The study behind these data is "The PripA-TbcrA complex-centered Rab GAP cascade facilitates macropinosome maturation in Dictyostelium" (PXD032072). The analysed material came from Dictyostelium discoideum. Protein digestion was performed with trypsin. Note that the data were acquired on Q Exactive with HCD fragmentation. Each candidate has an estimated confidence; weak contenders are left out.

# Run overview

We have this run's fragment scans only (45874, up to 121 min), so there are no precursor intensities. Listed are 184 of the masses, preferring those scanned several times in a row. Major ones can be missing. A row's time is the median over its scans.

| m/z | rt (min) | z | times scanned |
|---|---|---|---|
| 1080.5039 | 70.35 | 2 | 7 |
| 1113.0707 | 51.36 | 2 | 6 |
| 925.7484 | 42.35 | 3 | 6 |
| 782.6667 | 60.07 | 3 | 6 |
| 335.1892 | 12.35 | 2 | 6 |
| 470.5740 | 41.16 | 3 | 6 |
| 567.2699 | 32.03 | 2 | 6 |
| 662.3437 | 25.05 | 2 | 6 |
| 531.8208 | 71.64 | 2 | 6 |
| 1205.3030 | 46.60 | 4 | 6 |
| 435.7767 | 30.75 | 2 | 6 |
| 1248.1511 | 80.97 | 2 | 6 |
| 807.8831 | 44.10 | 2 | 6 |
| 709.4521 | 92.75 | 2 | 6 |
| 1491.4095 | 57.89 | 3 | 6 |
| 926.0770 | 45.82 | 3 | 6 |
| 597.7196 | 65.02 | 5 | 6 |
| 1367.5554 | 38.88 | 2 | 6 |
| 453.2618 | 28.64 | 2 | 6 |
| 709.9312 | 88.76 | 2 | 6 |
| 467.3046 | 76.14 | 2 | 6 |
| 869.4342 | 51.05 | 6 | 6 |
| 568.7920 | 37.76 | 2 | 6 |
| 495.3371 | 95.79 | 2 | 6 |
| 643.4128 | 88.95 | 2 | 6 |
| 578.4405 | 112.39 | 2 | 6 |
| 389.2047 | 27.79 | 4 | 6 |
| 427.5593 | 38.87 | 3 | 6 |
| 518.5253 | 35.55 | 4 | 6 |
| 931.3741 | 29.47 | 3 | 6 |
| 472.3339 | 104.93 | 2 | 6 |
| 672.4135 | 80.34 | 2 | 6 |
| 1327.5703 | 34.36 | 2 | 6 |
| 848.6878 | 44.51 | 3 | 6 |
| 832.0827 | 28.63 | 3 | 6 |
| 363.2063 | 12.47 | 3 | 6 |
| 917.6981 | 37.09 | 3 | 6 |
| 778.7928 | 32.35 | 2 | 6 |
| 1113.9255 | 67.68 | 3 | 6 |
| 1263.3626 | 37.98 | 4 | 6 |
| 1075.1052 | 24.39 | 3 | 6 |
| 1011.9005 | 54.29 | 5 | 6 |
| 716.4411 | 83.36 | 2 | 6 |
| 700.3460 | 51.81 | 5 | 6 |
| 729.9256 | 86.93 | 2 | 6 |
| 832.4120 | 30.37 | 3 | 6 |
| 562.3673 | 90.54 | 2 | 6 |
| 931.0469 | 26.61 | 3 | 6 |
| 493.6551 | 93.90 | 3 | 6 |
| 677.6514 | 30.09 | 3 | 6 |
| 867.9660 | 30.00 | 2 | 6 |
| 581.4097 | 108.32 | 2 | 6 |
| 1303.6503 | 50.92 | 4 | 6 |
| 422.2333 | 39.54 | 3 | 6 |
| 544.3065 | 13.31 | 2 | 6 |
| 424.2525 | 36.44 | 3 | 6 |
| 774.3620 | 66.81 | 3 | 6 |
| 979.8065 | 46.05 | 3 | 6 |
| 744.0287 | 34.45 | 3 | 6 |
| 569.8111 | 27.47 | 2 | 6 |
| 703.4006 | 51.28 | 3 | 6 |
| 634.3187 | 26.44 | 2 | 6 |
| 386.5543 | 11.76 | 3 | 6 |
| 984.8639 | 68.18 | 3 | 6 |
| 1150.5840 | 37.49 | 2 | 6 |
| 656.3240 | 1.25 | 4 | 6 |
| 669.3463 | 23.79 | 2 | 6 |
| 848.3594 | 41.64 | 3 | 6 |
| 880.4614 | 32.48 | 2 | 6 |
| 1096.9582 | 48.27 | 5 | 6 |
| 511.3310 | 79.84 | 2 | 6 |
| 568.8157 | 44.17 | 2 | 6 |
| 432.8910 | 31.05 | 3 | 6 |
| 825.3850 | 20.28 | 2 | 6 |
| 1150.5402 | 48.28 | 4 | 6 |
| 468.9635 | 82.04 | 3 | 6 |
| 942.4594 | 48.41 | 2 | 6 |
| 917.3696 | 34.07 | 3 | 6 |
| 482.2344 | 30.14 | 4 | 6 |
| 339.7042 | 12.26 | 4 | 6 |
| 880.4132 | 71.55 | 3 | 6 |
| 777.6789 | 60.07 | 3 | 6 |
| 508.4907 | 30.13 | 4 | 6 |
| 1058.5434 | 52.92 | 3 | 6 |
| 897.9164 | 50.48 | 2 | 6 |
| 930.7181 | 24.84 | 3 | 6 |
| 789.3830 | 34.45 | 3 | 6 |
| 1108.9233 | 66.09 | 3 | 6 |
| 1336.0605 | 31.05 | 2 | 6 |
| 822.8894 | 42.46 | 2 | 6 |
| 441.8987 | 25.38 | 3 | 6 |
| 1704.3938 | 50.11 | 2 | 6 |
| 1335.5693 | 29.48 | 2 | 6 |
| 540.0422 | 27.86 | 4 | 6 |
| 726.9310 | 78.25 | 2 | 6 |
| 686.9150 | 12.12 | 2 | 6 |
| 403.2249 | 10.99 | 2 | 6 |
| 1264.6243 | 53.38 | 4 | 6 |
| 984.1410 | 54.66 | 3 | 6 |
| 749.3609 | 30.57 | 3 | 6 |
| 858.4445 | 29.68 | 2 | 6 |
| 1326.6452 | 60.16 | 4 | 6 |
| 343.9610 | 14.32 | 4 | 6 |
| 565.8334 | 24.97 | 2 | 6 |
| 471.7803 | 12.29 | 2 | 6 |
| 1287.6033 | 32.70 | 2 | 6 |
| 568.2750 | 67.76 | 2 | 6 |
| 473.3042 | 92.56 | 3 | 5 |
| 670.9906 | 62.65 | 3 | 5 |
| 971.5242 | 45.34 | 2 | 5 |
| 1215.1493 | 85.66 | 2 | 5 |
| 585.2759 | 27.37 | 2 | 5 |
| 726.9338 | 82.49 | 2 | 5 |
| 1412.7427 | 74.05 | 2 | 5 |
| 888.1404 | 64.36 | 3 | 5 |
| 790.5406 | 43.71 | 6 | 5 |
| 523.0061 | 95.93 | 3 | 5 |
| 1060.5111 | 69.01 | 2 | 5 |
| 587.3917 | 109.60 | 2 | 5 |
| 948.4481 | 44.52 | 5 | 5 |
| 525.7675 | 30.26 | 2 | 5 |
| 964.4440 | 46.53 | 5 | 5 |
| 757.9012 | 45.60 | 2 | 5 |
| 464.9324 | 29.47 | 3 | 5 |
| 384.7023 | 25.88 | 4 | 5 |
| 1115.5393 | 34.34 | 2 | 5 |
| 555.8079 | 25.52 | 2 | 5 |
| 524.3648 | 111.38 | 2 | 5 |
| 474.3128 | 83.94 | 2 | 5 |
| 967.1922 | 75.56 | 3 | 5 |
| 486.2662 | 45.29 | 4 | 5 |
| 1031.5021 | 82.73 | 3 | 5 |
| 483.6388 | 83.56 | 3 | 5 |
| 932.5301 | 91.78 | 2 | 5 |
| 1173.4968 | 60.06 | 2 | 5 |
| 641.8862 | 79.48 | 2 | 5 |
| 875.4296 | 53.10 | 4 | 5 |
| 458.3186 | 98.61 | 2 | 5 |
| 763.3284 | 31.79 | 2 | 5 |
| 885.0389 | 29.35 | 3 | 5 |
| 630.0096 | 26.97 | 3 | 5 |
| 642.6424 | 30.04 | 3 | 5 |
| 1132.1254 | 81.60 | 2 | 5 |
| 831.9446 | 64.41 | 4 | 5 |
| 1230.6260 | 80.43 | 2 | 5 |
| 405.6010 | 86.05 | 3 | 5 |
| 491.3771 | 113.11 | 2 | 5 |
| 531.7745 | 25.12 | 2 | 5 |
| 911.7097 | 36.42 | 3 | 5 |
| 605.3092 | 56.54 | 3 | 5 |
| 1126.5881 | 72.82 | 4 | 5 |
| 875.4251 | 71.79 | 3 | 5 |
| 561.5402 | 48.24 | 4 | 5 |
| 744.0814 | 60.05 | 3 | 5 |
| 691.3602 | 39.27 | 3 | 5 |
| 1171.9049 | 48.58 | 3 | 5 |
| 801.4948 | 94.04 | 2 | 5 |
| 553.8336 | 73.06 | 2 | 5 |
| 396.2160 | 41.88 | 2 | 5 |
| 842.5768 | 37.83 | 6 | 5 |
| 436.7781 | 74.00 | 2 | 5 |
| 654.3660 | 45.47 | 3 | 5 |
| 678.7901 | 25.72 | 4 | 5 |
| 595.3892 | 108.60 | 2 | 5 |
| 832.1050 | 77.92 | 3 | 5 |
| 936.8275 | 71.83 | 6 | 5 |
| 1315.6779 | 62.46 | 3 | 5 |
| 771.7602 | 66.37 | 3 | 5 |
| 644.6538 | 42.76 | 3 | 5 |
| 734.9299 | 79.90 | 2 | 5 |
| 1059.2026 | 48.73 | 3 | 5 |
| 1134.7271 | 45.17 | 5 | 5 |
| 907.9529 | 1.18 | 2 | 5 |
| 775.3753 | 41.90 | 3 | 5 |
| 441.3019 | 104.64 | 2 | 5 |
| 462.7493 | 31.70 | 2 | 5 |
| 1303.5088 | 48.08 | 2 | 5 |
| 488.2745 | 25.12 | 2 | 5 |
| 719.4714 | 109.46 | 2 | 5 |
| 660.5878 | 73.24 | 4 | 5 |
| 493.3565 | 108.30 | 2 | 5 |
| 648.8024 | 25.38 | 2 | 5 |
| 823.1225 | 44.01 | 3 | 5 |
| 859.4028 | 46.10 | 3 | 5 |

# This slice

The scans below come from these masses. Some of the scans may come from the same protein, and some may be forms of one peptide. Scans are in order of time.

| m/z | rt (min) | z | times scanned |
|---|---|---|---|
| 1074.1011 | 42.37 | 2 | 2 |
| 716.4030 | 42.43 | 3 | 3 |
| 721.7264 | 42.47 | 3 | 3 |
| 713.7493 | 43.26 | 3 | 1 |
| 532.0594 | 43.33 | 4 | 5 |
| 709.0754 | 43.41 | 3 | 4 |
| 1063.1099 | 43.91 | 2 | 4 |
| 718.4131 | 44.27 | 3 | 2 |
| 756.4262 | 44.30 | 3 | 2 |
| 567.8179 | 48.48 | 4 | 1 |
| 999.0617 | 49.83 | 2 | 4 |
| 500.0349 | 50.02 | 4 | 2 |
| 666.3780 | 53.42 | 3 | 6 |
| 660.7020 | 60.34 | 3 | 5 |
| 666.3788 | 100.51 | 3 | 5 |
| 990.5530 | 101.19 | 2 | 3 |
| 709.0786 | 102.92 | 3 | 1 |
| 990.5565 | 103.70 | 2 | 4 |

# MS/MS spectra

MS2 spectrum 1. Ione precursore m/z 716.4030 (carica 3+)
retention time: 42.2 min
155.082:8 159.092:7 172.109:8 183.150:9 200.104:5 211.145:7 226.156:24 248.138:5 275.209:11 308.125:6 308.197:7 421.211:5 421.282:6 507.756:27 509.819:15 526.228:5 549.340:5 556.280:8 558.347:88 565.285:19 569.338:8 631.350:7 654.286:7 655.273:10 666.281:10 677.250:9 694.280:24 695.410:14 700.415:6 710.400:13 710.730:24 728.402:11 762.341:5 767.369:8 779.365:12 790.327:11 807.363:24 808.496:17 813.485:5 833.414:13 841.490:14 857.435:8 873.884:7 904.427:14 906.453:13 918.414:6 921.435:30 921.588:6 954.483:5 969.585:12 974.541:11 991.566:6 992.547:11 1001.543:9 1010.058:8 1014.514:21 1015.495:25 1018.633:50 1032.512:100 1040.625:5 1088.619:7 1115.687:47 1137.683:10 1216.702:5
Annotation: a2 (172.11), int(LP-CO) (183.15), b2 (200.10), int(LP) (211.15), int(PK) (226.16), y2 (275.21), int(SGY) (308.13), int(PPI) (308.20), int(LSGY) (421.21), int(PPIL) (421.28), b9-H2O^2+ (507.76), y9^2+ (509.82), b5-NH3 (526.23), y10-H2O^2+ (549.34), b10-H2O^2+ (556.28), y10^2+ (558.35), b10^2+ (565.29), int(PILSGY) (631.35), a6 (666.28), b6-NH3 (677.25), b6 (694.28), y6 (695.41), precursor-H2O^3+ (710.40), precursor-NH3^3+ (710.73), a7 (779.37), b7 (807.36), y7 (808.50), y8 (921.59), b9-NH3 (1015.50), y9 (1018.63), b9 (1032.51), y10 (1115.69)
Leading candidate: QASQQELPKPPILSGYLKK with a sodium ion in place of a proton (+21.982 Da) (unlocalised) (confidence 90%)
Protein: PH domain-containing protein DDB_G0275795 (DDB_G0275795, Q1ZXL0)

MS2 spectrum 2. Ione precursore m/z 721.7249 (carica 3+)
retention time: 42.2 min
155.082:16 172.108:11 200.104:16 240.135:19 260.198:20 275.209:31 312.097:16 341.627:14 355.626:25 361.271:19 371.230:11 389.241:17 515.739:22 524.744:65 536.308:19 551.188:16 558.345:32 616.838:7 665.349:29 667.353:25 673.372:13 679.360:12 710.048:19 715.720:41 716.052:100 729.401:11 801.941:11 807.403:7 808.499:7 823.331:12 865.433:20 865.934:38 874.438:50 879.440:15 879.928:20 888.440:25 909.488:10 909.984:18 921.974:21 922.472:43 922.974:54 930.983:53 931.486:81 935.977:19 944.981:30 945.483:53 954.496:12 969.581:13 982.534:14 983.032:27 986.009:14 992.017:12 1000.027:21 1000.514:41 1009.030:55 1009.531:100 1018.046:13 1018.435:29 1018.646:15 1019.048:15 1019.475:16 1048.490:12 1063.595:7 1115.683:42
Compared with scan 1, this peptide measures about 15.97 Da heavier. Recurring here: scan 1's b2, y2, y7, y9, y10 and y10^2+. Moved by the same mass: scan 1's b7 to 823.33, b9 to 1048.49.
Annotation: a2 (172.11), b2 (200.10), y2 (275.21), int(ILSG) (371.23), b9-H2O^2+ (515.74), b9^2+ (524.74), y10^2+ (558.35), precursor-H2O^3+ (715.72), precursor-NH3^3+ (716.05), y7 (808.50), b7 (823.33), b16-H2O^2+ (879.44), b16-NH3^2+ (879.93), b16^2+ (888.44), b17-H2O^2+ (935.98), b17^2+ (944.98), b17^2+ M+1 (945.48), y17^2+ (982.53), y17^2+ M+1 (983.03), b18-H2O^2+ (1000.03), b18-NH3^2+ (1000.51), b18^2+ (1009.03), y18-NH3^2+ (1009.53), y18^2+ (1018.05), y9 (1018.65), b9 (1048.49), y10 (1115.68)
Leading candidate: QASQQELPKPPILSGYLKK and a calcium ion in place of two protons (+37.947 Da), position not fixed by the fragments (confidence 90%)
Protein: PH domain-containing protein DDB_G0275795 (DDB_G0275795, Q1ZXL0)

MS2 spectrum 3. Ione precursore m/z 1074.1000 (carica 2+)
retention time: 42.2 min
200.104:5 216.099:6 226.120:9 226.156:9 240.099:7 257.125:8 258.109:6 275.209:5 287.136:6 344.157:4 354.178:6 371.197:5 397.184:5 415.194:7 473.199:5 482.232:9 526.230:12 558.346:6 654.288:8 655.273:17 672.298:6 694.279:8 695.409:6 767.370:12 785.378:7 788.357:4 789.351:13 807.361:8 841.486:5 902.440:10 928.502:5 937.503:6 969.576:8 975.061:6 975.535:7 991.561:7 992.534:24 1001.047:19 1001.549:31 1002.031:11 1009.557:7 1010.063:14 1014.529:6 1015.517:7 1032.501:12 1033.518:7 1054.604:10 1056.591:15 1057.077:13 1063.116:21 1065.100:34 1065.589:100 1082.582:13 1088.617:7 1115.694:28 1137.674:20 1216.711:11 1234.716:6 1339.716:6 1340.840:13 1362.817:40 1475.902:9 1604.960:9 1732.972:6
Same neutral mass as scan 1, in a different charge state and at about the same time. Shared peaks include scan 1's b2, b6, b7, b9, y2, y6, y10 and y10^2+.
Annotation: b2 (200.10), int(SQ) (216.10), int(PK) (226.16), int(QQ) (257.13), y2 (275.21), b3 (287.14), int(SQQ) (344.16), b4-H2O (397.18), b4 (415.19), b5-NH3 (526.23), y10^2+ (558.35), b6 (694.28), y6 (695.41), b7-H2O (789.35), b7 (807.36), b18-NH3^2+ (992.53), b18^2+ (1001.05), y18-NH3^2+ (1001.55), y18^2+ (1010.06), b9 (1032.50), precursor-H2O^2+ (1065.10), precursor-NH3^2+ (1065.59), y10 (1115.69), b12 (1339.72), y12 (1340.84), y14 (1604.96)
Leading candidate: QASQQELPKPPILSGYLKK and a sodium ion in place of a proton (+21.982 Da), position not fixed by the fragments (confidence 90%)
Protein: PH domain-containing protein DDB_G0275795 (DDB_G0275795, Q1ZXL0)

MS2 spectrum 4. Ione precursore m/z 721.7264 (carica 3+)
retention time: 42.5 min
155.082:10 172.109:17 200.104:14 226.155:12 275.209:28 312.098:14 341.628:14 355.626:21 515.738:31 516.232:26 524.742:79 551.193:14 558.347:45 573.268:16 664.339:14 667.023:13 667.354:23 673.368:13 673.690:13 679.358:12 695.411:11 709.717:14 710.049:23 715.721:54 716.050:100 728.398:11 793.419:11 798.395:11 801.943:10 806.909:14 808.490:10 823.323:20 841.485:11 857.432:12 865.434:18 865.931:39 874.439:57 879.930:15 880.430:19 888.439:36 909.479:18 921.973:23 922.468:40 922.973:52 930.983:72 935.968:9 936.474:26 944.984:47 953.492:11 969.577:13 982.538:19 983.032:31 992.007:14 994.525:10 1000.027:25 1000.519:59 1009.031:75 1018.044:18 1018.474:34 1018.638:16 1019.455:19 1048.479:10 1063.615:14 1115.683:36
Same precursor as scan 2 and at about the same time. Recurring here: that scan's b18^2+, y2, y7, y9, y10, y10^2+, y17^2+ and y18^2+.
Annotation: a2 (172.11), b2 (200.10), int(PK) (226.16), y2 (275.21), b9-H2O^2+ (515.74), b9-NH3^2+ (516.23), b9^2+ (524.74), y10^2+ (558.35), b10^2+ (573.27), y6 (695.41), precursor-H2O^3+ (715.72), precursor-NH3^3+ (716.05), b15-NH3^2+ (798.40), y14-H2O^2+ (801.94), b15^2+ (806.91), y7 (808.49), b7 (823.32), b16-NH3^2+ (879.93), b16-NH3^2+ M+1 (880.43), b16^2+ (888.44), b17-H2O^2+ (935.97), b17-NH3^2+ (936.47), b17^2+ (944.98), y17^2+ (982.54), y17^2+ M+1 (983.03), b18-H2O^2+ (1000.03), b18-NH3^2+ (1000.52), b18^2+ (1009.03), y18^2+ (1018.04), y9 (1018.64), b9 (1048.48), y10 (1115.68)
Leading candidate: QASQQELPKPPILSGYLKK, carrying a calcium ion in place of two protons (+37.947 Da) at an undetermined site (confidence 90%)
Protein: PH domain-containing protein DDB_G0275795 (DDB_G0275795, Q1ZXL0)

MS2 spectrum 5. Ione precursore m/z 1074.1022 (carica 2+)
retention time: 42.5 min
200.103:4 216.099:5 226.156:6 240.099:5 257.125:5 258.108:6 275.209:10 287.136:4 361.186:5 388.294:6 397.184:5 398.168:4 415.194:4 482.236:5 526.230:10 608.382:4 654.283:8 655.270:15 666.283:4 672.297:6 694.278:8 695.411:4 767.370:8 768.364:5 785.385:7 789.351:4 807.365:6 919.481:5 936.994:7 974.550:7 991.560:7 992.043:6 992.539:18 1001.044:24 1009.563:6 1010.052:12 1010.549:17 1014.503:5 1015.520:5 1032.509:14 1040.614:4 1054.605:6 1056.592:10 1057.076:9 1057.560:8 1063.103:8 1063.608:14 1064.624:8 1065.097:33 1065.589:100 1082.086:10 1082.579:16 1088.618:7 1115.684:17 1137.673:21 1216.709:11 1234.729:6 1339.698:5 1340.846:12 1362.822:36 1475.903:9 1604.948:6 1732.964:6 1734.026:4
The same neutral mass as scan 1, in a different charge state and at about the same time. Recurring here: that scan's b2, b6, b7, b9, y2, y6 and y10.
Annotation: b2 (200.10), int(SQ) (216.10), int(PK) (226.16), int(QQ) (257.13), y2 (275.21), b3 (287.14), y3 (388.29), b4-H2O (397.18), b4-NH3 (398.17), b4 (415.19), b5-NH3 (526.23), y5 (608.38), a6 (666.28), b6 (694.28), y6 (695.41), b7-H2O (789.35), b7 (807.37), b17^2+ (936.99), y17^2+ (974.55), b18-H2O^2+ (992.04), b18-NH3^2+ (992.54), b18^2+ (1001.04), b9-H2O (1014.50), b9 (1032.51), precursor-H2O^2+ (1065.10), precursor-NH3^2+ (1065.59), y10 (1115.68), b12 (1339.70), y12 (1340.85), y14 (1604.95)
Leading candidate: QASQQELPKPPILSGYLKK plus a sodium ion in place of a proton (+21.982 Da), site not determined (confidence 90%)
Protein: PH domain-containing protein DDB_G0275795 (DDB_G0275795, Q1ZXL0)

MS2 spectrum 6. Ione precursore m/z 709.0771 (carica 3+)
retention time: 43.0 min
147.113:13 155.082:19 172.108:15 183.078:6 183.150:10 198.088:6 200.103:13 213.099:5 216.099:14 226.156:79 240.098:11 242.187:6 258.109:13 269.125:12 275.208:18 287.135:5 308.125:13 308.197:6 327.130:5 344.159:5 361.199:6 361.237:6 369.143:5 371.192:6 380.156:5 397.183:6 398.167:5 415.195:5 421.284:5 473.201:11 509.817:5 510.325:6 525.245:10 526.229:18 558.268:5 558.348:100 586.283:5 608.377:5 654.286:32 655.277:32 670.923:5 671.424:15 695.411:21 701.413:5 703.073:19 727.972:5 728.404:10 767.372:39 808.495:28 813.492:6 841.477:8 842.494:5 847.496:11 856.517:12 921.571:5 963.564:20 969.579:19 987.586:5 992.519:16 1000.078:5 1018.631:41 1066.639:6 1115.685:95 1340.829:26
Compared with scan 3, this peptide measures about 21.98 Da lighter. Shared peaks include that scan's b2, b3, b4, y2, y6, y10, y10^2+ and y12.
Annotation: y1 (147.11), a2 (172.11), b2-NH3 (183.08), int(SQ-H2O) (198.09), b2 (200.10), int(SQ) (216.10), int(PK) (226.16), int(QE-H2O) (240.10), int(LK) (242.19), int(QE) (258.11), b3-H2O (269.13), y2 (275.21), b3 (287.14), int(SGY) (308.13), int(PPI) (308.20), int(SQQ) (344.16), int(QEL) (371.19), b4-H2O (397.18), b4-NH3 (398.17), b4 (415.20), int(PPIL) (421.28), int(SQQE) (473.20), y9^2+ (509.82), b5-H2O (525.25), b5-NH3 (526.23), y10^2+ (558.35), y5 (608.38), b6-H2O (654.29), y12^2+ (670.92), y6 (695.41), precursor-H2O^3+ (703.07), b7-H2O (767.37), y7 (808.50), y15-NH3^2+ (847.50), y8 (921.57), y17^2+ (963.56), b9-H2O (992.52), y9 (1018.63), y10 (1115.69), y12 (1340.83)
Leading candidate: QASQQELPKPPILSGYLKK (confidence 99%)
Protein: PH domain-containing protein DDB_G0275795 (DDB_G0275795, Q1ZXL0)

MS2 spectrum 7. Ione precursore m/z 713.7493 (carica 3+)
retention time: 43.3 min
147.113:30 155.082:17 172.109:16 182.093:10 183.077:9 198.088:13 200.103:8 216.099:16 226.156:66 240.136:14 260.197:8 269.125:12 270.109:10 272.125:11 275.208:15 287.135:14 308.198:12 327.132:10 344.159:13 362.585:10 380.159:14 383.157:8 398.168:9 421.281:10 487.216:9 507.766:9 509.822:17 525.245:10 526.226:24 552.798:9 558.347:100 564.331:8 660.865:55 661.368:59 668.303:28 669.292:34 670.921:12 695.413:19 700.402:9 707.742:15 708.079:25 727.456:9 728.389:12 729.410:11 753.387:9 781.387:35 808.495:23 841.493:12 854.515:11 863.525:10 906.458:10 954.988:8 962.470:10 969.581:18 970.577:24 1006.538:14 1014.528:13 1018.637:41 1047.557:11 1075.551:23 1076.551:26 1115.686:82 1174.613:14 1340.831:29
Compared with scan 6, the neutral mass is about 14.02 Da heavier. The peaks in common include scan 6's y6, y7, y9, y9^2+, y10, y10^2+, y12 and y12^2+. Shifted by that mass, divided by the ion's charge: that scan's y17^2+ to 970.58.
Annotation: y1 (147.11), a2 (172.11), b2-H2O (182.09), b2-NH3 (183.08), int(SQ-H2O) (198.09), b2 (200.10), int(SQ) (216.10), int(PK) (226.16), b3-H2O (269.13), b3-NH3 (270.11), int(QE(me)) (272.13), y2 (275.21), b3 (287.14), int(PPI) (308.20), int(SQQ) (344.16), b4-NH3 (398.17), int(PPIL) (421.28), int(SQQE(me)) (487.22), y9^2+ (509.82), b5-H2O (525.25), b5-NH3 (526.23), y10^2+ (558.35), b6-H2O (668.30), b6-NH3 (669.29), y12^2+ (670.92), y6 (695.41), precursor-H2O^3+ (707.74), precursor-NH3^3+ (708.08), y13^2+ (727.46), b7-H2O (781.39), y7 (808.50), y15-NH3^2+ (854.52), y17^2+ (970.58), b9-H2O (1006.54), y9 (1018.64), y10 (1115.69), y12 (1340.83)
Leading candidate: QASQQE(me)LPKPPILSGYLKK (confidence 90%)
Protein: PH domain-containing protein DDB_G0275795 (DDB_G0275795, Q1ZXL0)

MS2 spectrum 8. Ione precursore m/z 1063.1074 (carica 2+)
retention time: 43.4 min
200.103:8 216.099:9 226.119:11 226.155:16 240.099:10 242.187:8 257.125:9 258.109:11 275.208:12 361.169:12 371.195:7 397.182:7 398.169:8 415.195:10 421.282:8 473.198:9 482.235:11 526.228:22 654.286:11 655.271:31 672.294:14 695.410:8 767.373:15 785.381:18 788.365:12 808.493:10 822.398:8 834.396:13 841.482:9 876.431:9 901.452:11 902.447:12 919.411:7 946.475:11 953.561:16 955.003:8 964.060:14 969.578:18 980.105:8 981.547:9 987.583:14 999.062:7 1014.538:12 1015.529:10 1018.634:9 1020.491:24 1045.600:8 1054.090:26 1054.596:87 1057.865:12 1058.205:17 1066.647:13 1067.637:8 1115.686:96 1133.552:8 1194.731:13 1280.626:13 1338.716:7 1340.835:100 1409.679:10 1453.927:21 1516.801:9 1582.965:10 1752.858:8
Same neutral mass as scan 6, in a different charge state and at about the same time. The peaks in common include scan 6's b2, b4, y2, y6, y7, y9, y10 and y12.
Annotation: b2 (200.10), int(SQ) (216.10), int(PK) (226.16), int(QE-H2O) (240.10), int(LK) (242.19), int(QQ) (257.13), int(QE) (258.11), y2 (275.21), int(QEL) (371.20), b4-H2O (397.18), b4-NH3 (398.17), b4 (415.20), int(PPIL) (421.28), int(SQQE) (473.20), b5-NH3 (526.23), b6-H2O (654.29), b6-NH3 (655.27), b6 (672.29), y6 (695.41), b7-H2O (767.37), b7 (785.38), y7 (808.49), b18-NH3^2+ (981.55), y9 (1018.63), precursor-NH3^2+ (1054.60), y10 (1115.69), y12 (1340.84), y13 (1453.93), y14 (1582.97)
Leading candidate: QASQQELPKPPILSGYLKK (confidence 99%)
Protein: PH domain-containing protein DDB_G0275795 (DDB_G0275795, Q1ZXL0)

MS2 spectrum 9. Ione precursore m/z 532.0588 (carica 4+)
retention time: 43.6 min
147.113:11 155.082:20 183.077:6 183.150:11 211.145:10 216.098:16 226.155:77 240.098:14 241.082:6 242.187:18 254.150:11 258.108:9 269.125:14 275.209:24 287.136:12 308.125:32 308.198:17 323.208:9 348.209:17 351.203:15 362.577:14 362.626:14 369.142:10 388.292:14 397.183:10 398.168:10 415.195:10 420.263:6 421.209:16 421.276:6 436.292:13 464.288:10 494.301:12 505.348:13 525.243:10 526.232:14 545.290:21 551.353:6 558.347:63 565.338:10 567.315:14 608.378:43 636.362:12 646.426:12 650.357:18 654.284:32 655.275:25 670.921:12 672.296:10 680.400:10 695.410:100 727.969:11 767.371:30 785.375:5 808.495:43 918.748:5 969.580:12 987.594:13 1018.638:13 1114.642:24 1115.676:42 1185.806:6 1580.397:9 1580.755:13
Same neutral mass as scan 6, at another charge. Recurring here: that scan's y2, y5, y6, y7, y9, y10, y10^2+ and y12^2+.
Annotation: y1 (147.11), b2-NH3 (183.08), int(LP-CO) (183.15), int(LP) (211.15), int(SQ) (216.10), int(PK) (226.16), int(QE-H2O) (240.10), int(LK) (242.19), int(QE) (258.11), b3-H2O (269.13), y2 (275.21), b3 (287.14), int(SGY) (308.13), int(PPI) (308.20), int(PKP) (323.21), y6^2+ (348.21), y3 (388.29), b4-H2O (397.18), b4-NH3 (398.17), b4 (415.20), int(PKPP) (420.26), int(LSGY) (421.21), int(LPKP) (436.29), b5-H2O (525.24), b5-NH3 (526.23), b10-H2O^2+ (545.29), y4 (551.35), y10^2+ (558.35), int(PPILSG) (565.34), y5 (608.38), int(PKPPIL) (646.43), b12-H2O^2+ (650.36), b6-H2O (654.28), b6-NH3 (655.28), y12^2+ (670.92), b6 (672.30), y6 (695.41), b7-H2O (767.37), b7 (785.38), y7 (808.50), y9 (1018.64), y10 (1115.68)
Leading candidate: QASQQELPKPPILSGYLKK (confidence 99%)
Protein: PH domain-containing protein DDB_G0275795 (DDB_G0275795, Q1ZXL0)

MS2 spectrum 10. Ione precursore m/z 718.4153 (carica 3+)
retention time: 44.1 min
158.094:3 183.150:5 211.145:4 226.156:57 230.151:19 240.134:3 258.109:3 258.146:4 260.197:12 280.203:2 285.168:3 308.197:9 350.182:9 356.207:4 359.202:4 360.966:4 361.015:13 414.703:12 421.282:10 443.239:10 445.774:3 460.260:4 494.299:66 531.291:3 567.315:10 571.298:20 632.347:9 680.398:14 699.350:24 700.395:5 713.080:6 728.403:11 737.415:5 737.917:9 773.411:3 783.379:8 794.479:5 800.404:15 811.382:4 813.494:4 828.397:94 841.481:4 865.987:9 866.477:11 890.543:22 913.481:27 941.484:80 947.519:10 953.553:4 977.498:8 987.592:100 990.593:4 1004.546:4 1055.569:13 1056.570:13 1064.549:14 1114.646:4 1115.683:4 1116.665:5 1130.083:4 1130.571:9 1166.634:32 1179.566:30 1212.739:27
Annotation: int(LP-CO) (183.15), int(LP) (211.15), int(PK) (226.16), int(LSG-H2O) (240.13), int(QE) (258.11), int(LSG) (258.15), y2 (260.20), b2 (285.17), int(PPI) (308.20), b6^2+ (350.18), b3 (356.21), b7^2+ (414.70), int(PPIL) (421.28), b4 (443.24), y8^2+ (445.77), y9^2+ (494.30), y5 (567.32), b5 (571.30), b11^2+ (632.35), y6 (680.40), b6 (699.35), b13-H2O^2+ (728.40), b13^2+ (737.42), b13^2+ M+1 (737.92), a7 (800.40), b7-NH3 (811.38), b7 (828.40), b16^2+ (865.99), y8 (890.54), b8 (941.48), b17^2+ (947.52), y9 (987.59), y10 (1115.68), b10 (1166.63), y11 (1212.74)
Leading candidate: RQASQQELPKPPILSGYLK (confidence 99%)
Protein: PH domain-containing protein DDB_G0275795 (DDB_G0275795, Q1ZXL0)

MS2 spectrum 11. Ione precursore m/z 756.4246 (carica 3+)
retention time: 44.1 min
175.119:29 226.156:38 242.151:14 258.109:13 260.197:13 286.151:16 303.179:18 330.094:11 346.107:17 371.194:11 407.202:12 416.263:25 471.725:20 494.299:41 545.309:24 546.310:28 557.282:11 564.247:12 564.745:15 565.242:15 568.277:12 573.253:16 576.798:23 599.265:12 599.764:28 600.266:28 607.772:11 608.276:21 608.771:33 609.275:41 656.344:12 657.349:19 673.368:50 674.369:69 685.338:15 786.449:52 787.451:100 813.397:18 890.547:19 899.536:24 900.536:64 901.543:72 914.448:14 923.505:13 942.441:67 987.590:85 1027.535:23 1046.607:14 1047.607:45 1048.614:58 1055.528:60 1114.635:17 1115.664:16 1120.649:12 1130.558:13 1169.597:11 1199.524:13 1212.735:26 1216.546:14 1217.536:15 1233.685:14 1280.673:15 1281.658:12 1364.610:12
Compared with scan 10, the neutral mass is about 114.03 Da heavier. Shared peaks include scan 10's y2, y8, y9, y9^2+ and y11. Shifted by that mass, divided by the ion's charge: scan 10's b5 to 685.34 (b6 here), b6 to 813.40 (b7 here), b6^2+ to 407.20 (b7^2+ here), b7 to 942.44 (b8 here), b7^2+ to 471.73 (b8^2+ here).
Annotation: y2 (260.20), int(QEL) (371.19), b7^2+ (407.20), b8^2+ (471.73), y9^2+ (494.30), b5 (557.28), b10-NH3^2+ (568.28), b10^2+ (576.80), a6 (657.35), b6 (685.34), b7 (813.40), y8 (890.55), a8 (914.45), b8 (942.44), y9 (987.59), a9 (1027.54), b9 (1055.53), y11 (1212.74), b11 (1280.67)
Leading candidate: NRQASQQELPKPPILSGYLK (confidence 90%)
Protein: PH domain-containing protein DDB_G0275795 (DDB_G0275795, Q1ZXL0)

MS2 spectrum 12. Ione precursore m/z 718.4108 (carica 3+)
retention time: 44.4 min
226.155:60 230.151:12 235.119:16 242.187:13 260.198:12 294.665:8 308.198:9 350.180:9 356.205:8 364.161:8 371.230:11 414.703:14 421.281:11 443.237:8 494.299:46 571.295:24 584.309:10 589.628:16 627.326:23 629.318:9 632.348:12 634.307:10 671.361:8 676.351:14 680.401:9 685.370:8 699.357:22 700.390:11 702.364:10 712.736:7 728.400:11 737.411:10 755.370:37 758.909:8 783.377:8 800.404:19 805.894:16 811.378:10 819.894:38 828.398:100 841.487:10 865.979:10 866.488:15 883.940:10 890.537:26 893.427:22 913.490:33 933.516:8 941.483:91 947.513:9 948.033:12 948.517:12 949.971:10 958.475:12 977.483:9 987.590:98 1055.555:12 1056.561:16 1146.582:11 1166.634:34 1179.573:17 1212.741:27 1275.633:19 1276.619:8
The same precursor as scan 10 and at about the same time. Recurring here: that scan's b16^2+, b17^2+, y2, y6, y8, y9, y9^2+ and y11.
Annotation: int(PK) (226.16), y2-H2O (242.19), y2 (260.20), int(PPI) (308.20), b6^2+ (350.18), b3 (356.21), int(ILSG) (371.23), b7^2+ (414.70), int(PPIL) (421.28), b4 (443.24), y9^2+ (494.30), b5 (571.30), b11^2+ (632.35), a6 (671.36), y6 (680.40), b6 (699.36), precursor-NH3^3+ (712.74), b13-H2O^2+ (728.40), b13^2+ (737.41), a7 (800.40), b7-NH3 (811.38), b7 (828.40), b16^2+ (865.98), b16^2+ M+1 (866.49), y8 (890.54), a8 (913.49), b8 (941.48), b17^2+ (947.51), y9 (987.59), b10 (1166.63), y11 (1212.74)
Leading candidate: RQASQQELPKPPILSGYLK (confidence 99%)
Protein: PH domain-containing protein DDB_G0275795 (DDB_G0275795, Q1ZXL0)

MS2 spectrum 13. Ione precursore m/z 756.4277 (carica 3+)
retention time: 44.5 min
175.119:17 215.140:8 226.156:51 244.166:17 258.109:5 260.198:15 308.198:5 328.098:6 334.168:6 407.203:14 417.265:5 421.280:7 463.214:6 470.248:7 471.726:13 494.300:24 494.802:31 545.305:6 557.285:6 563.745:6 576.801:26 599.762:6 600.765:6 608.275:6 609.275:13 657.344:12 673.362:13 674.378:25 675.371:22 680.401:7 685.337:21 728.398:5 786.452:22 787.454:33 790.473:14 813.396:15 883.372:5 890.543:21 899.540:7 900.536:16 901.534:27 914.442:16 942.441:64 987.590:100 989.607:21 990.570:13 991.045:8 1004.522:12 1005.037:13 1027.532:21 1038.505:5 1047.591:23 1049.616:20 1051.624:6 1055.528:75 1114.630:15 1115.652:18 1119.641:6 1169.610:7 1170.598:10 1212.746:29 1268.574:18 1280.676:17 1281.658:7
Same precursor as scan 11 and at about the same time. Shared peaks include that scan's b9, b10^2+, b11, y2, y8, y9, y9^2+ and y11.
Annotation: int(PK) (226.16), int(QE) (258.11), y2 (260.20), int(PPI) (308.20), b6-H2O^2+ (334.17), b7^2+ (407.20), int(PPIL) (421.28), b8-NH3^2+ (463.21), b4 (470.25), b8^2+ (471.73), y9^2+ (494.30), b5 (557.29), b10^2+ (576.80), a6 (657.34), y6 (680.40), b6 (685.34), b7 (813.40), y8 (890.54), a8 (914.44), b8 (942.44), y9 (987.59), a9 (1027.53), b9-NH3 (1038.51), b9 (1055.53), y11 (1212.75), b11 (1280.68)
Leading candidate: NRQASQQELPKPPILSGYLK (confidence 99%)
Protein: PH domain-containing protein DDB_G0275795 (DDB_G0275795, Q1ZXL0)

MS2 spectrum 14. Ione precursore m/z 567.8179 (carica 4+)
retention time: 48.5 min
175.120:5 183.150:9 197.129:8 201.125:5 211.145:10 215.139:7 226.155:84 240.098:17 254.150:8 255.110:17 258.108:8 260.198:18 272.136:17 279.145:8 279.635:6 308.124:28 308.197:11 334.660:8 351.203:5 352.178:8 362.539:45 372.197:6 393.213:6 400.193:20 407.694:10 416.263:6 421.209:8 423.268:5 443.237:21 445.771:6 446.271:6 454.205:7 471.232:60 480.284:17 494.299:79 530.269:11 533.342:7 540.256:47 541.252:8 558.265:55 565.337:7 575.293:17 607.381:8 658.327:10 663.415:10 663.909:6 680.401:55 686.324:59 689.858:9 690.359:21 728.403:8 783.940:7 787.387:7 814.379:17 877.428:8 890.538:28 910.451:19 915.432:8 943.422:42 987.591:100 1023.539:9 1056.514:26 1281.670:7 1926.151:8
Against scan 13, this peptide measures about 0.98 Da heavier. Recurring here: that scan's y2, y6, y8, y9 and y9^2+. Moved by the same mass, divided by the ion's charge: that scan's b4 to 471.23, b5 to 558.27, b6 to 686.32, b7 to 814.38, b7^2+ to 407.69.
Annotation: int(LP-CO) (183.15), int(LS) (201.13), int(LP) (211.15), int(PK) (226.16), int(QE-H2O) (240.10), b2-NH3 (255.11), int(QE) (258.11), y2 (260.20), b2 (272.14), b5^2+ (279.64), int(SGY) (308.12), int(PPI) (308.20), b6-H2O^2+ (334.66), a3 (372.20), b3 (400.19), b7^2+ (407.69), int(LSGY) (421.21), a4 (443.24), y8^2+ (445.77), y8^2+ M+1 (446.27), b4-NH3 (454.21), b4 (471.23), y4 (480.28), y9^2+ (494.30), a5 (530.27), b5-H2O (540.26), b5 (558.27), int(PPILSG) (565.34), a6 (658.33), y12^2+ (663.42), y6 (680.40), b6 (686.32), b12^2+ (689.86), b7 (814.38), y8 (890.54), a8 (915.43), b8 (943.42), y9 (987.59), b9 (1056.51), b11 (1281.67)
Leading candidate: N(deam)RQASQQELPKPPILSGYLK (confidence 99%)
Protein: PH domain-containing protein DDB_G0275795 (DDB_G0275795, Q1ZXL0)

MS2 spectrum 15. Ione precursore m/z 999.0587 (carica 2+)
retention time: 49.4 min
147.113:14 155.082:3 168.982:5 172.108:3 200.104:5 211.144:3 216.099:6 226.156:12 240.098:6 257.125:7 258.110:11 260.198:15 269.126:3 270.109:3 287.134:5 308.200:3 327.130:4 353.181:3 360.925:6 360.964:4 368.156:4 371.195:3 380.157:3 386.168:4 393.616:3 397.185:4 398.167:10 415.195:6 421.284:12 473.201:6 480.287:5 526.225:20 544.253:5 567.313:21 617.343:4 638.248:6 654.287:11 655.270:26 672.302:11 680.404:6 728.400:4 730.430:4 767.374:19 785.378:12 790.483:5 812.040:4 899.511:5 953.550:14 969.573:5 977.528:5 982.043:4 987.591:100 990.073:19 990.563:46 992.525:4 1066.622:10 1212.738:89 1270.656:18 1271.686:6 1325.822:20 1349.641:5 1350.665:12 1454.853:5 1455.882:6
Compared with scan 8, the neutral mass is about 128.10 Da lighter. Shared peaks include that scan's b2, b4, b6 and b7. Shifted by that mass: scan 8's y2 to 147.11 (y1 here), y6 to 567.31 (y5 here), y7 to 680.40 (y6 here), y10 to 987.59 (y9 here), y12 to 1212.74 (y11 here).
Annotation: y1 (147.11), a2 (172.11), b2 (200.10), int(LP) (211.14), int(SQ) (216.10), int(PK) (226.16), int(QE-H2O) (240.10), int(QQ) (257.13), int(QE) (258.11), y2 (260.20), b3-H2O (269.13), b3-NH3 (270.11), b3 (287.13), int(PPI) (308.20), int(QEL-H2O) (353.18), int(QQE-H2O) (368.16), int(QEL) (371.20), int(QQE) (386.17), b4-H2O (397.19), b4-NH3 (398.17), b4 (415.20), int(PPIL) (421.28), int(SQQE) (473.20), y4 (480.29), b5-NH3 (526.23), y5 (567.31), b6-H2O (654.29), b6-NH3 (655.27), b6 (672.30), y6 (680.40), b7-H2O (767.37), b7 (785.38), y16^2+ (899.51), y9-H2O (969.57), y9 (987.59), b9-H2O (992.53), y11 (1212.74), y12 (1325.82), y13 (1454.85)
Leading candidate: QASQQELPKPPILSGYLK (confidence 99%)
Protein: PH domain-containing protein DDB_G0275795 (DDB_G0275795, Q1ZXL0)

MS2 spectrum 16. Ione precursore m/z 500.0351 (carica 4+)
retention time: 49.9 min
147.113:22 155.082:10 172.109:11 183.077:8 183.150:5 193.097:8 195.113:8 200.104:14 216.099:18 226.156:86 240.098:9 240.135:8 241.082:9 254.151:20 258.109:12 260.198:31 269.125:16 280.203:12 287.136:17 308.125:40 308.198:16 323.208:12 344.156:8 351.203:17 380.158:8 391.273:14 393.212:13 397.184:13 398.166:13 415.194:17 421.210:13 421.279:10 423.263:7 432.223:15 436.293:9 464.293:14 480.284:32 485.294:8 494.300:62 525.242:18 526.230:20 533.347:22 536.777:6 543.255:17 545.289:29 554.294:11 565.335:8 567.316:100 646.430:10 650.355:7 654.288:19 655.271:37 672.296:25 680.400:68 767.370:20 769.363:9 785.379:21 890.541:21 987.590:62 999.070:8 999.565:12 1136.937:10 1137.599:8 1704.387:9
Same neutral mass as scan 15, in a different charge state and at about the same time. Recurring here: that scan's b6, b7, y1, y2, y4, y5, y6 and y9.
Annotation: y1 (147.11), a2 (172.11), b2-NH3 (183.08), int(PP) (195.11), b2 (200.10), int(SQ) (216.10), int(PK) (226.16), int(QE-H2O) (240.10), int(QE) (258.11), y2 (260.20), b3-H2O (269.13), b3 (287.14), int(SGY) (308.13), int(PPI) (308.20), int(PKP) (323.21), int(SQQ) (344.16), b4-H2O (397.18), b4-NH3 (398.17), b4 (415.19), int(LSGY) (421.21), y3 (423.26), int(LPKP) (436.29), y4 (480.28), y9-H2O^2+ (485.29), y9^2+ (494.30), b5-H2O (525.24), b5-NH3 (526.23), int(PKPPI) (533.35), b5 (543.26), b10-H2O^2+ (545.29), b10^2+ (554.29), int(PPILSG) (565.34), y5 (567.32), int(PKPPIL) (646.43), b12-H2O^2+ (650.36), b6-H2O (654.29), b6-NH3 (655.27), b6 (672.30), y6 (680.40), b7-H2O (767.37), b7 (785.38), y8 (890.54), y9 (987.59)
Leading candidate: QASQQELPKPPILSGYLK (confidence 99%)
Protein: PH domain-containing protein DDB_G0275795 (DDB_G0275795, Q1ZXL0)

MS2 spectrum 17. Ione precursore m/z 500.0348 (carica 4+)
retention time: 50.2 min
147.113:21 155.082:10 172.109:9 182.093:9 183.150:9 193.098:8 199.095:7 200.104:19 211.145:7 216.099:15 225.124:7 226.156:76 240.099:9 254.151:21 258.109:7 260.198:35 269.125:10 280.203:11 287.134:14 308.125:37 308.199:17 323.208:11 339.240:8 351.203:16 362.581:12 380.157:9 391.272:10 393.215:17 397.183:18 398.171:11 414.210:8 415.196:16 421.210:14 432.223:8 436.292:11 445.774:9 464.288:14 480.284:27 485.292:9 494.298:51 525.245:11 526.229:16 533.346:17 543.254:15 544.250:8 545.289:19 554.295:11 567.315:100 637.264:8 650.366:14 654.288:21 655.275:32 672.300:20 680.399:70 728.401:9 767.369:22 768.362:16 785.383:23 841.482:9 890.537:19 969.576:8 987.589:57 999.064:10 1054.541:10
The same precursor as scan 16 and at about the same time. Recurring here: that scan's y1, y2, y4, y5, y6, y8, y9 and y9^2+.
Annotation: y1 (147.11), a2 (172.11), b2-H2O (182.09), int(LP-CO) (183.15), b2 (200.10), int(LP) (211.15), int(SQ) (216.10), int(PK) (226.16), int(QE-H2O) (240.10), int(QE) (258.11), y2 (260.20), b3-H2O (269.13), b3 (287.13), int(SGY) (308.13), int(PPI) (308.20), int(PKP) (323.21), int(LPK) (339.24), b4-H2O (397.18), b4-NH3 (398.17), b4 (415.20), int(LSGY) (421.21), int(LPKP) (436.29), y8^2+ (445.77), y4 (480.28), y9-H2O^2+ (485.29), y9^2+ (494.30), b5-H2O (525.25), b5-NH3 (526.23), int(PKPPI) (533.35), b5 (543.25), b10-H2O^2+ (545.29), b10^2+ (554.30), y5 (567.32), b6-H2O (654.29), b6-NH3 (655.28), b6 (672.30), y6 (680.40), b7-H2O (767.37), b7-NH3 (768.36), b7 (785.38), y8 (890.54), y9-H2O (969.58), y9 (987.59), precursor^2+ (999.06)
Leading candidate: QASQQELPKPPILSGYLK (confidence 99%)
Protein: PH domain-containing protein DDB_G0275795 (DDB_G0275795, Q1ZXL0)

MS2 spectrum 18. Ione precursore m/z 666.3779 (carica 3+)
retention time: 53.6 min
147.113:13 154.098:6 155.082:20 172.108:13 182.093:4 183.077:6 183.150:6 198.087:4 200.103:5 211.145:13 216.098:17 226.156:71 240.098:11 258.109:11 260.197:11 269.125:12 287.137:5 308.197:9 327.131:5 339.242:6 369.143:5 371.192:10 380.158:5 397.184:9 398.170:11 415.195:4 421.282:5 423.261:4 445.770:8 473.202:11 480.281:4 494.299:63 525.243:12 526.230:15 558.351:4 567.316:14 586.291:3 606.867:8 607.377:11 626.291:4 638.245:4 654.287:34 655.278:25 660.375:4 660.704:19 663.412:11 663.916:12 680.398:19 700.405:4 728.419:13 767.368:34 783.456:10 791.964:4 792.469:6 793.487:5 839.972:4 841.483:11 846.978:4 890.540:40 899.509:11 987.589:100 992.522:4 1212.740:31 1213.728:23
The same neutral mass as scan 16, at another charge, but 4 min later. Shared peaks include scan 16's y2, y3, y4, y5, y6, y8, y9 and y9^2+.
Annotation: y1 (147.11), a2 (172.11), b2-H2O (182.09), b2-NH3 (183.08), int(LP-CO) (183.15), int(SQ-H2O) (198.09), b2 (200.10), int(LP) (211.15), int(SQ) (216.10), int(PK) (226.16), int(QE-H2O) (240.10), int(QE) (258.11), y2 (260.20), b3-H2O (269.13), b3 (287.14), int(PPI) (308.20), int(LPK) (339.24), int(QEL) (371.19), b4-H2O (397.18), b4-NH3 (398.17), b4 (415.20), int(PPIL) (421.28), y3 (423.26), y8^2+ (445.77), int(SQQE) (473.20), y4 (480.28), y9^2+ (494.30), b5-H2O (525.24), b5-NH3 (526.23), y10^2+ (558.35), y5 (567.32), y11^2+ (606.87), b6-H2O (654.29), b6-NH3 (655.28), precursor-H2O^3+ (660.38), precursor-NH3^3+ (660.70), y12^2+ (663.41), y12^2+ M+1 (663.92), y6 (680.40), b7-H2O (767.37), y14-NH3^2+ (783.46), y14^2+ (791.96), y14^2+ M+1 (792.47), y7 (793.49), y15-H2O^2+ (846.98), y8 (890.54), y16^2+ (899.51), y9 (987.59), b9-H2O (992.52), y11 (1212.74)
Leading candidate: QASQQELPKPPILSGYLK (confidence 99%)
Protein: PH domain-containing protein DDB_G0275795 (DDB_G0275795, Q1ZXL0)

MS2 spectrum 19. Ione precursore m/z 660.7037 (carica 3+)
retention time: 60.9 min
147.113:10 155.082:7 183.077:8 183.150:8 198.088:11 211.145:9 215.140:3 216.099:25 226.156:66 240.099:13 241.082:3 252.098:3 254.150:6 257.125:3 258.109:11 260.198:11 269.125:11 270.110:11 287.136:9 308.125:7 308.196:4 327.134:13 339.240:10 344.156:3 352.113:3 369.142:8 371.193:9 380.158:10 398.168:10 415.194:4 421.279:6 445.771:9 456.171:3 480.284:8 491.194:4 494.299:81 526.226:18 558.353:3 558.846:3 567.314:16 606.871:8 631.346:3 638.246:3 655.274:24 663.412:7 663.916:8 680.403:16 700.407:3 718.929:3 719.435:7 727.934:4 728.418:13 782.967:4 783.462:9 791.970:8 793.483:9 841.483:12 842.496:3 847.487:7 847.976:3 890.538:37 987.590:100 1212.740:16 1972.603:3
Against scan 15, the neutral mass is about 17.01 Da lighter. The peaks in common include scan 15's y1, y2, y4, y5, y6, y9 and y11. Shifted by that mass: that scan's b6 to 655.27.
Annotation: y1 (147.11), a2 (155.08), b2 (183.08), int(LP-CO) (183.15), int(SQ-H2O) (198.09), int(LP) (211.15), int(SQ) (216.10), int(PK) (226.16), int(QE-H2O) (240.10), b3-H2O (252.10), int(QQ) (257.13), int(QE) (258.11), y2 (260.20), int(ASQ-H2O) (269.13), b3 (270.11), int(ASQ) (287.14), int(SGY) (308.13), int(PPI) (308.20), int(LPK) (339.24), int(SQQ) (344.16), int(QEL) (371.19), b4-H2O (380.16), b4 (398.17), int(ASQQ) (415.19), int(PPIL) (421.28), y8^2+ (445.77), y4 (480.28), y9^2+ (494.30), b5 (526.23), y10^2+ (558.35), y5 (567.31), y11^2+ (606.87), int(PILSGY) (631.35), b6-NH3 (638.25), b6 (655.27), y12^2+ (663.41), y12^2+ M+1 (663.92), y6 (680.40), y13-H2O^2+ (718.93), y13^2+ (727.93), y14-H2O^2+ (782.97), y14-NH3^2+ (783.46), y14^2+ (791.97), y7 (793.48), y15-NH3^2+ (847.49), y8 (890.54), y9 (987.59), y11 (1212.74)
Leading candidate: (pyro)-QASQQELPKPPILSGYLK (confidence 99%)
Protein: PH domain-containing protein DDB_G0275795 (DDB_G0275795, Q1ZXL0)

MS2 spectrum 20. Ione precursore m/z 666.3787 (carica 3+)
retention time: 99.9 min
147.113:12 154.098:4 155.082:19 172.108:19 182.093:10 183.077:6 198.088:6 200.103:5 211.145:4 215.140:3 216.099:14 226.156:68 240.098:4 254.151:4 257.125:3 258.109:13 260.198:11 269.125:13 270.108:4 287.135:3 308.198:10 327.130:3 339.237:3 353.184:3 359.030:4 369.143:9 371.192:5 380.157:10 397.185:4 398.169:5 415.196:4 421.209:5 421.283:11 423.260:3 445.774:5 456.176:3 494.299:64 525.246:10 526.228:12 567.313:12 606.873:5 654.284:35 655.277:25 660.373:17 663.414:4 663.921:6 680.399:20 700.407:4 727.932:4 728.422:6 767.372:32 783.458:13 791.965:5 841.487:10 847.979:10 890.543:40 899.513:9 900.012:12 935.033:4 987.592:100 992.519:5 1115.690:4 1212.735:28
Same precursor as scan 18, but 46 min later. The peaks in common include scan 18's y8^2+, y9, y9^2+, y11, y11^2+, y12^2+, y14^2+ and y16^2+.
Annotation: y1 (147.11), a2 (172.11), b2-H2O (182.09), b2-NH3 (183.08), int(SQ-H2O) (198.09), b2 (200.10), int(LP) (211.15), int(SQ) (216.10), int(PK) (226.16), int(QE-H2O) (240.10), int(QQ) (257.13), int(QE) (258.11), y2 (260.20), b3-H2O (269.13), b3-NH3 (270.11), b3 (287.14), int(PPI) (308.20), int(LPK) (339.24), int(QEL-H2O) (353.18), int(QEL) (371.19), b4-H2O (397.19), b4-NH3 (398.17), b4 (415.20), int(LSGY) (421.21), int(PPIL) (421.28), y3 (423.26), y8^2+ (445.77), y9^2+ (494.30), b5-H2O (525.25), b5-NH3 (526.23), y5 (567.31), y11^2+ (606.87), b6-H2O (654.28), b6-NH3 (655.28), precursor-H2O^3+ (660.37), y12^2+ (663.41), y12^2+ M+1 (663.92), y6 (680.40), y13^2+ (727.93), b7-H2O (767.37), y14-NH3^2+ (783.46), y14^2+ (791.97), y8 (890.54), y16^2+ (899.51), y16^2+ M+1 (900.01), y17^2+ (935.03), y9 (987.59), b9-H2O (992.52), y10 (1115.69), y11 (1212.74)
Leading candidate: QASQQELPKPPILSGYLK (confidence 99%)
Protein: PH domain-containing protein DDB_G0275795 (DDB_G0275795, Q1ZXL0)

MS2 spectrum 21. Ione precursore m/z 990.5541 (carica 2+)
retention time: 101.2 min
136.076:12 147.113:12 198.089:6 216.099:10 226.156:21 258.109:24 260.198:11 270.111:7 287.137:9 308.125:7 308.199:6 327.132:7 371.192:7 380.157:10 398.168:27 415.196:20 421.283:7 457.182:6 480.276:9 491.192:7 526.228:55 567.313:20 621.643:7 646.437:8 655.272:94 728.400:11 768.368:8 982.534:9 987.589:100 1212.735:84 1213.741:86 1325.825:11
The same neutral mass as scan 19, at another charge, but 40 min later. Recurring here: scan 19's b5, b6, y1, y2, y4, y5, y9 and y11.
Annotation: imm. Y (136.08), y1 (147.11), int(SQ-H2O) (198.09), int(SQ) (216.10), int(PK) (226.16), int(QE) (258.11), y2 (260.20), b3 (270.11), int(ASQ) (287.14), int(SGY) (308.13), int(PPI) (308.20), int(QEL) (371.19), b4-H2O (380.16), b4 (398.17), int(ASQQ) (415.20), int(PPIL) (421.28), y4 (480.28), b5 (526.23), y5 (567.31), b6 (655.27), y9 (987.59), y11 (1212.74), y11 M+1 (1213.74), y12 (1325.83)
Leading candidate: (pyro)-QASQQELPKPPILSGYLK (confidence 99%)
Protein: PH domain-containing protein DDB_G0275795 (DDB_G0275795, Q1ZXL0)

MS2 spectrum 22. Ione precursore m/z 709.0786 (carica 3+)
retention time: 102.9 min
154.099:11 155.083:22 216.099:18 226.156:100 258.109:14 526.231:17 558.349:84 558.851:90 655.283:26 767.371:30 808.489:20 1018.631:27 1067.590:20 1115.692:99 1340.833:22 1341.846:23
Same precursor as scan 6, but 60 min later. Shared peaks include scan 6's y7, y9, y10, y10^2+ and y12.
Annotation: int(SQ) (216.10), int(PK) (226.16), int(QE) (258.11), b5-NH3 (526.23), y10^2+ (558.35), y10^2+ M+1 (558.85), b7-H2O (767.37), y7 (808.49), y9 (1018.63), y10 (1115.69), y12 (1340.83), y12 M+1 (1341.85)
Leading candidate: QASQQELPKPPILSGYLKK (confidence 60%); or other (confidence 40%)
Protein: PH domain-containing protein DDB_G0275795 (DDB_G0275795, Q1ZXL0), if the peptide is right

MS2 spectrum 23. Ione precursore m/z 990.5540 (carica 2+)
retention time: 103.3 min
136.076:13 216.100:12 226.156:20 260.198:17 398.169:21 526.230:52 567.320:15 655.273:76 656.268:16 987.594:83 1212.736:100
Same precursor as scan 21, but 2 min later. Shared peaks include that scan's b4, b5, b6, y2, y5, y9 and y11.
Annotation: imm. Y (136.08), int(SQ) (216.10), int(PK) (226.16), y2 (260.20), b4 (398.17), b5 (526.23), y5 (567.32), b6 (655.27), y9 (987.59), y11 (1212.74)
Leading candidate: (pyro)-QASQQELPKPPILSGYLK (confidence 90%)
Protein: PH domain-containing protein DDB_G0275795 (DDB_G0275795, Q1ZXL0)

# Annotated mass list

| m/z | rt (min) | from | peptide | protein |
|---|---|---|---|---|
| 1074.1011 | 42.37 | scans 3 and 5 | QASQQELPKPPILSGYLKK, carrying a sodium ion in place of a proton (+21.982 Da) at an undetermined site | DDB_G0275795 |
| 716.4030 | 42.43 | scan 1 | QASQQELPKPPILSGYLKK with a sodium ion in place of a proton (+21.982 Da); the site is not settled | DDB_G0275795 |
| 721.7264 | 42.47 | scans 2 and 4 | QASQQELPKPPILSGYLKK, carrying a calcium ion in place of two protons (+37.947 Da) at an undetermined site | DDB_G0275795 |
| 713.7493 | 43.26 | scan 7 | QASQQE(me)LPKPPILSGYLKK | DDB_G0275795 |
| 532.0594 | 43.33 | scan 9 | QASQQELPKPPILSGYLKK | DDB_G0275795 |
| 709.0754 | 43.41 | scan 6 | QASQQELPKPPILSGYLKK | DDB_G0275795 |
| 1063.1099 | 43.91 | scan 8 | QASQQELPKPPILSGYLKK | DDB_G0275795 |
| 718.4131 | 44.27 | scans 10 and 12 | RQASQQELPKPPILSGYLK | DDB_G0275795 |
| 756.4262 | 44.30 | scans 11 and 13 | NRQASQQELPKPPILSGYLK | DDB_G0275795 |
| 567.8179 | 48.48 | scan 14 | N(deam)RQASQQELPKPPILSGYLK | DDB_G0275795 |
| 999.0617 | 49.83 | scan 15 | QASQQELPKPPILSGYLK | DDB_G0275795 |
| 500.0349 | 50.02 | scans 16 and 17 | QASQQELPKPPILSGYLK | DDB_G0275795 |
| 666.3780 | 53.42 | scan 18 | QASQQELPKPPILSGYLK | DDB_G0275795 |
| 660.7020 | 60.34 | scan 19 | (pyro)-QASQQELPKPPILSGYLK | DDB_G0275795 |
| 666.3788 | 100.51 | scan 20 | QASQQELPKPPILSGYLK | DDB_G0275795 |
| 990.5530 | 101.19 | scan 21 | (pyro)-QASQQELPKPPILSGYLK | DDB_G0275795 |
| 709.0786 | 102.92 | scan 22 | QASQQELPKPPILSGYLKK (uncertain) | DDB_G0275795, if the peptide is right |
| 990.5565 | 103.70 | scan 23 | (pyro)-QASQQELPKPPILSGYLK | DDB_G0275795 |

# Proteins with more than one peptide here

- Scans 1, 2, 3, 4, 5, 6, 7, 8, 9, 10, 11, 12, 13, 14, 15, 16, 17, 18, 19, 20, 21 and 23: 4 peptides of PH domain-containing protein DDB_G0275795 (DDB_G0275795, Q1ZXL0). These scans cover residues 113-133 of its 808 residues. Scan 22 may belong here too.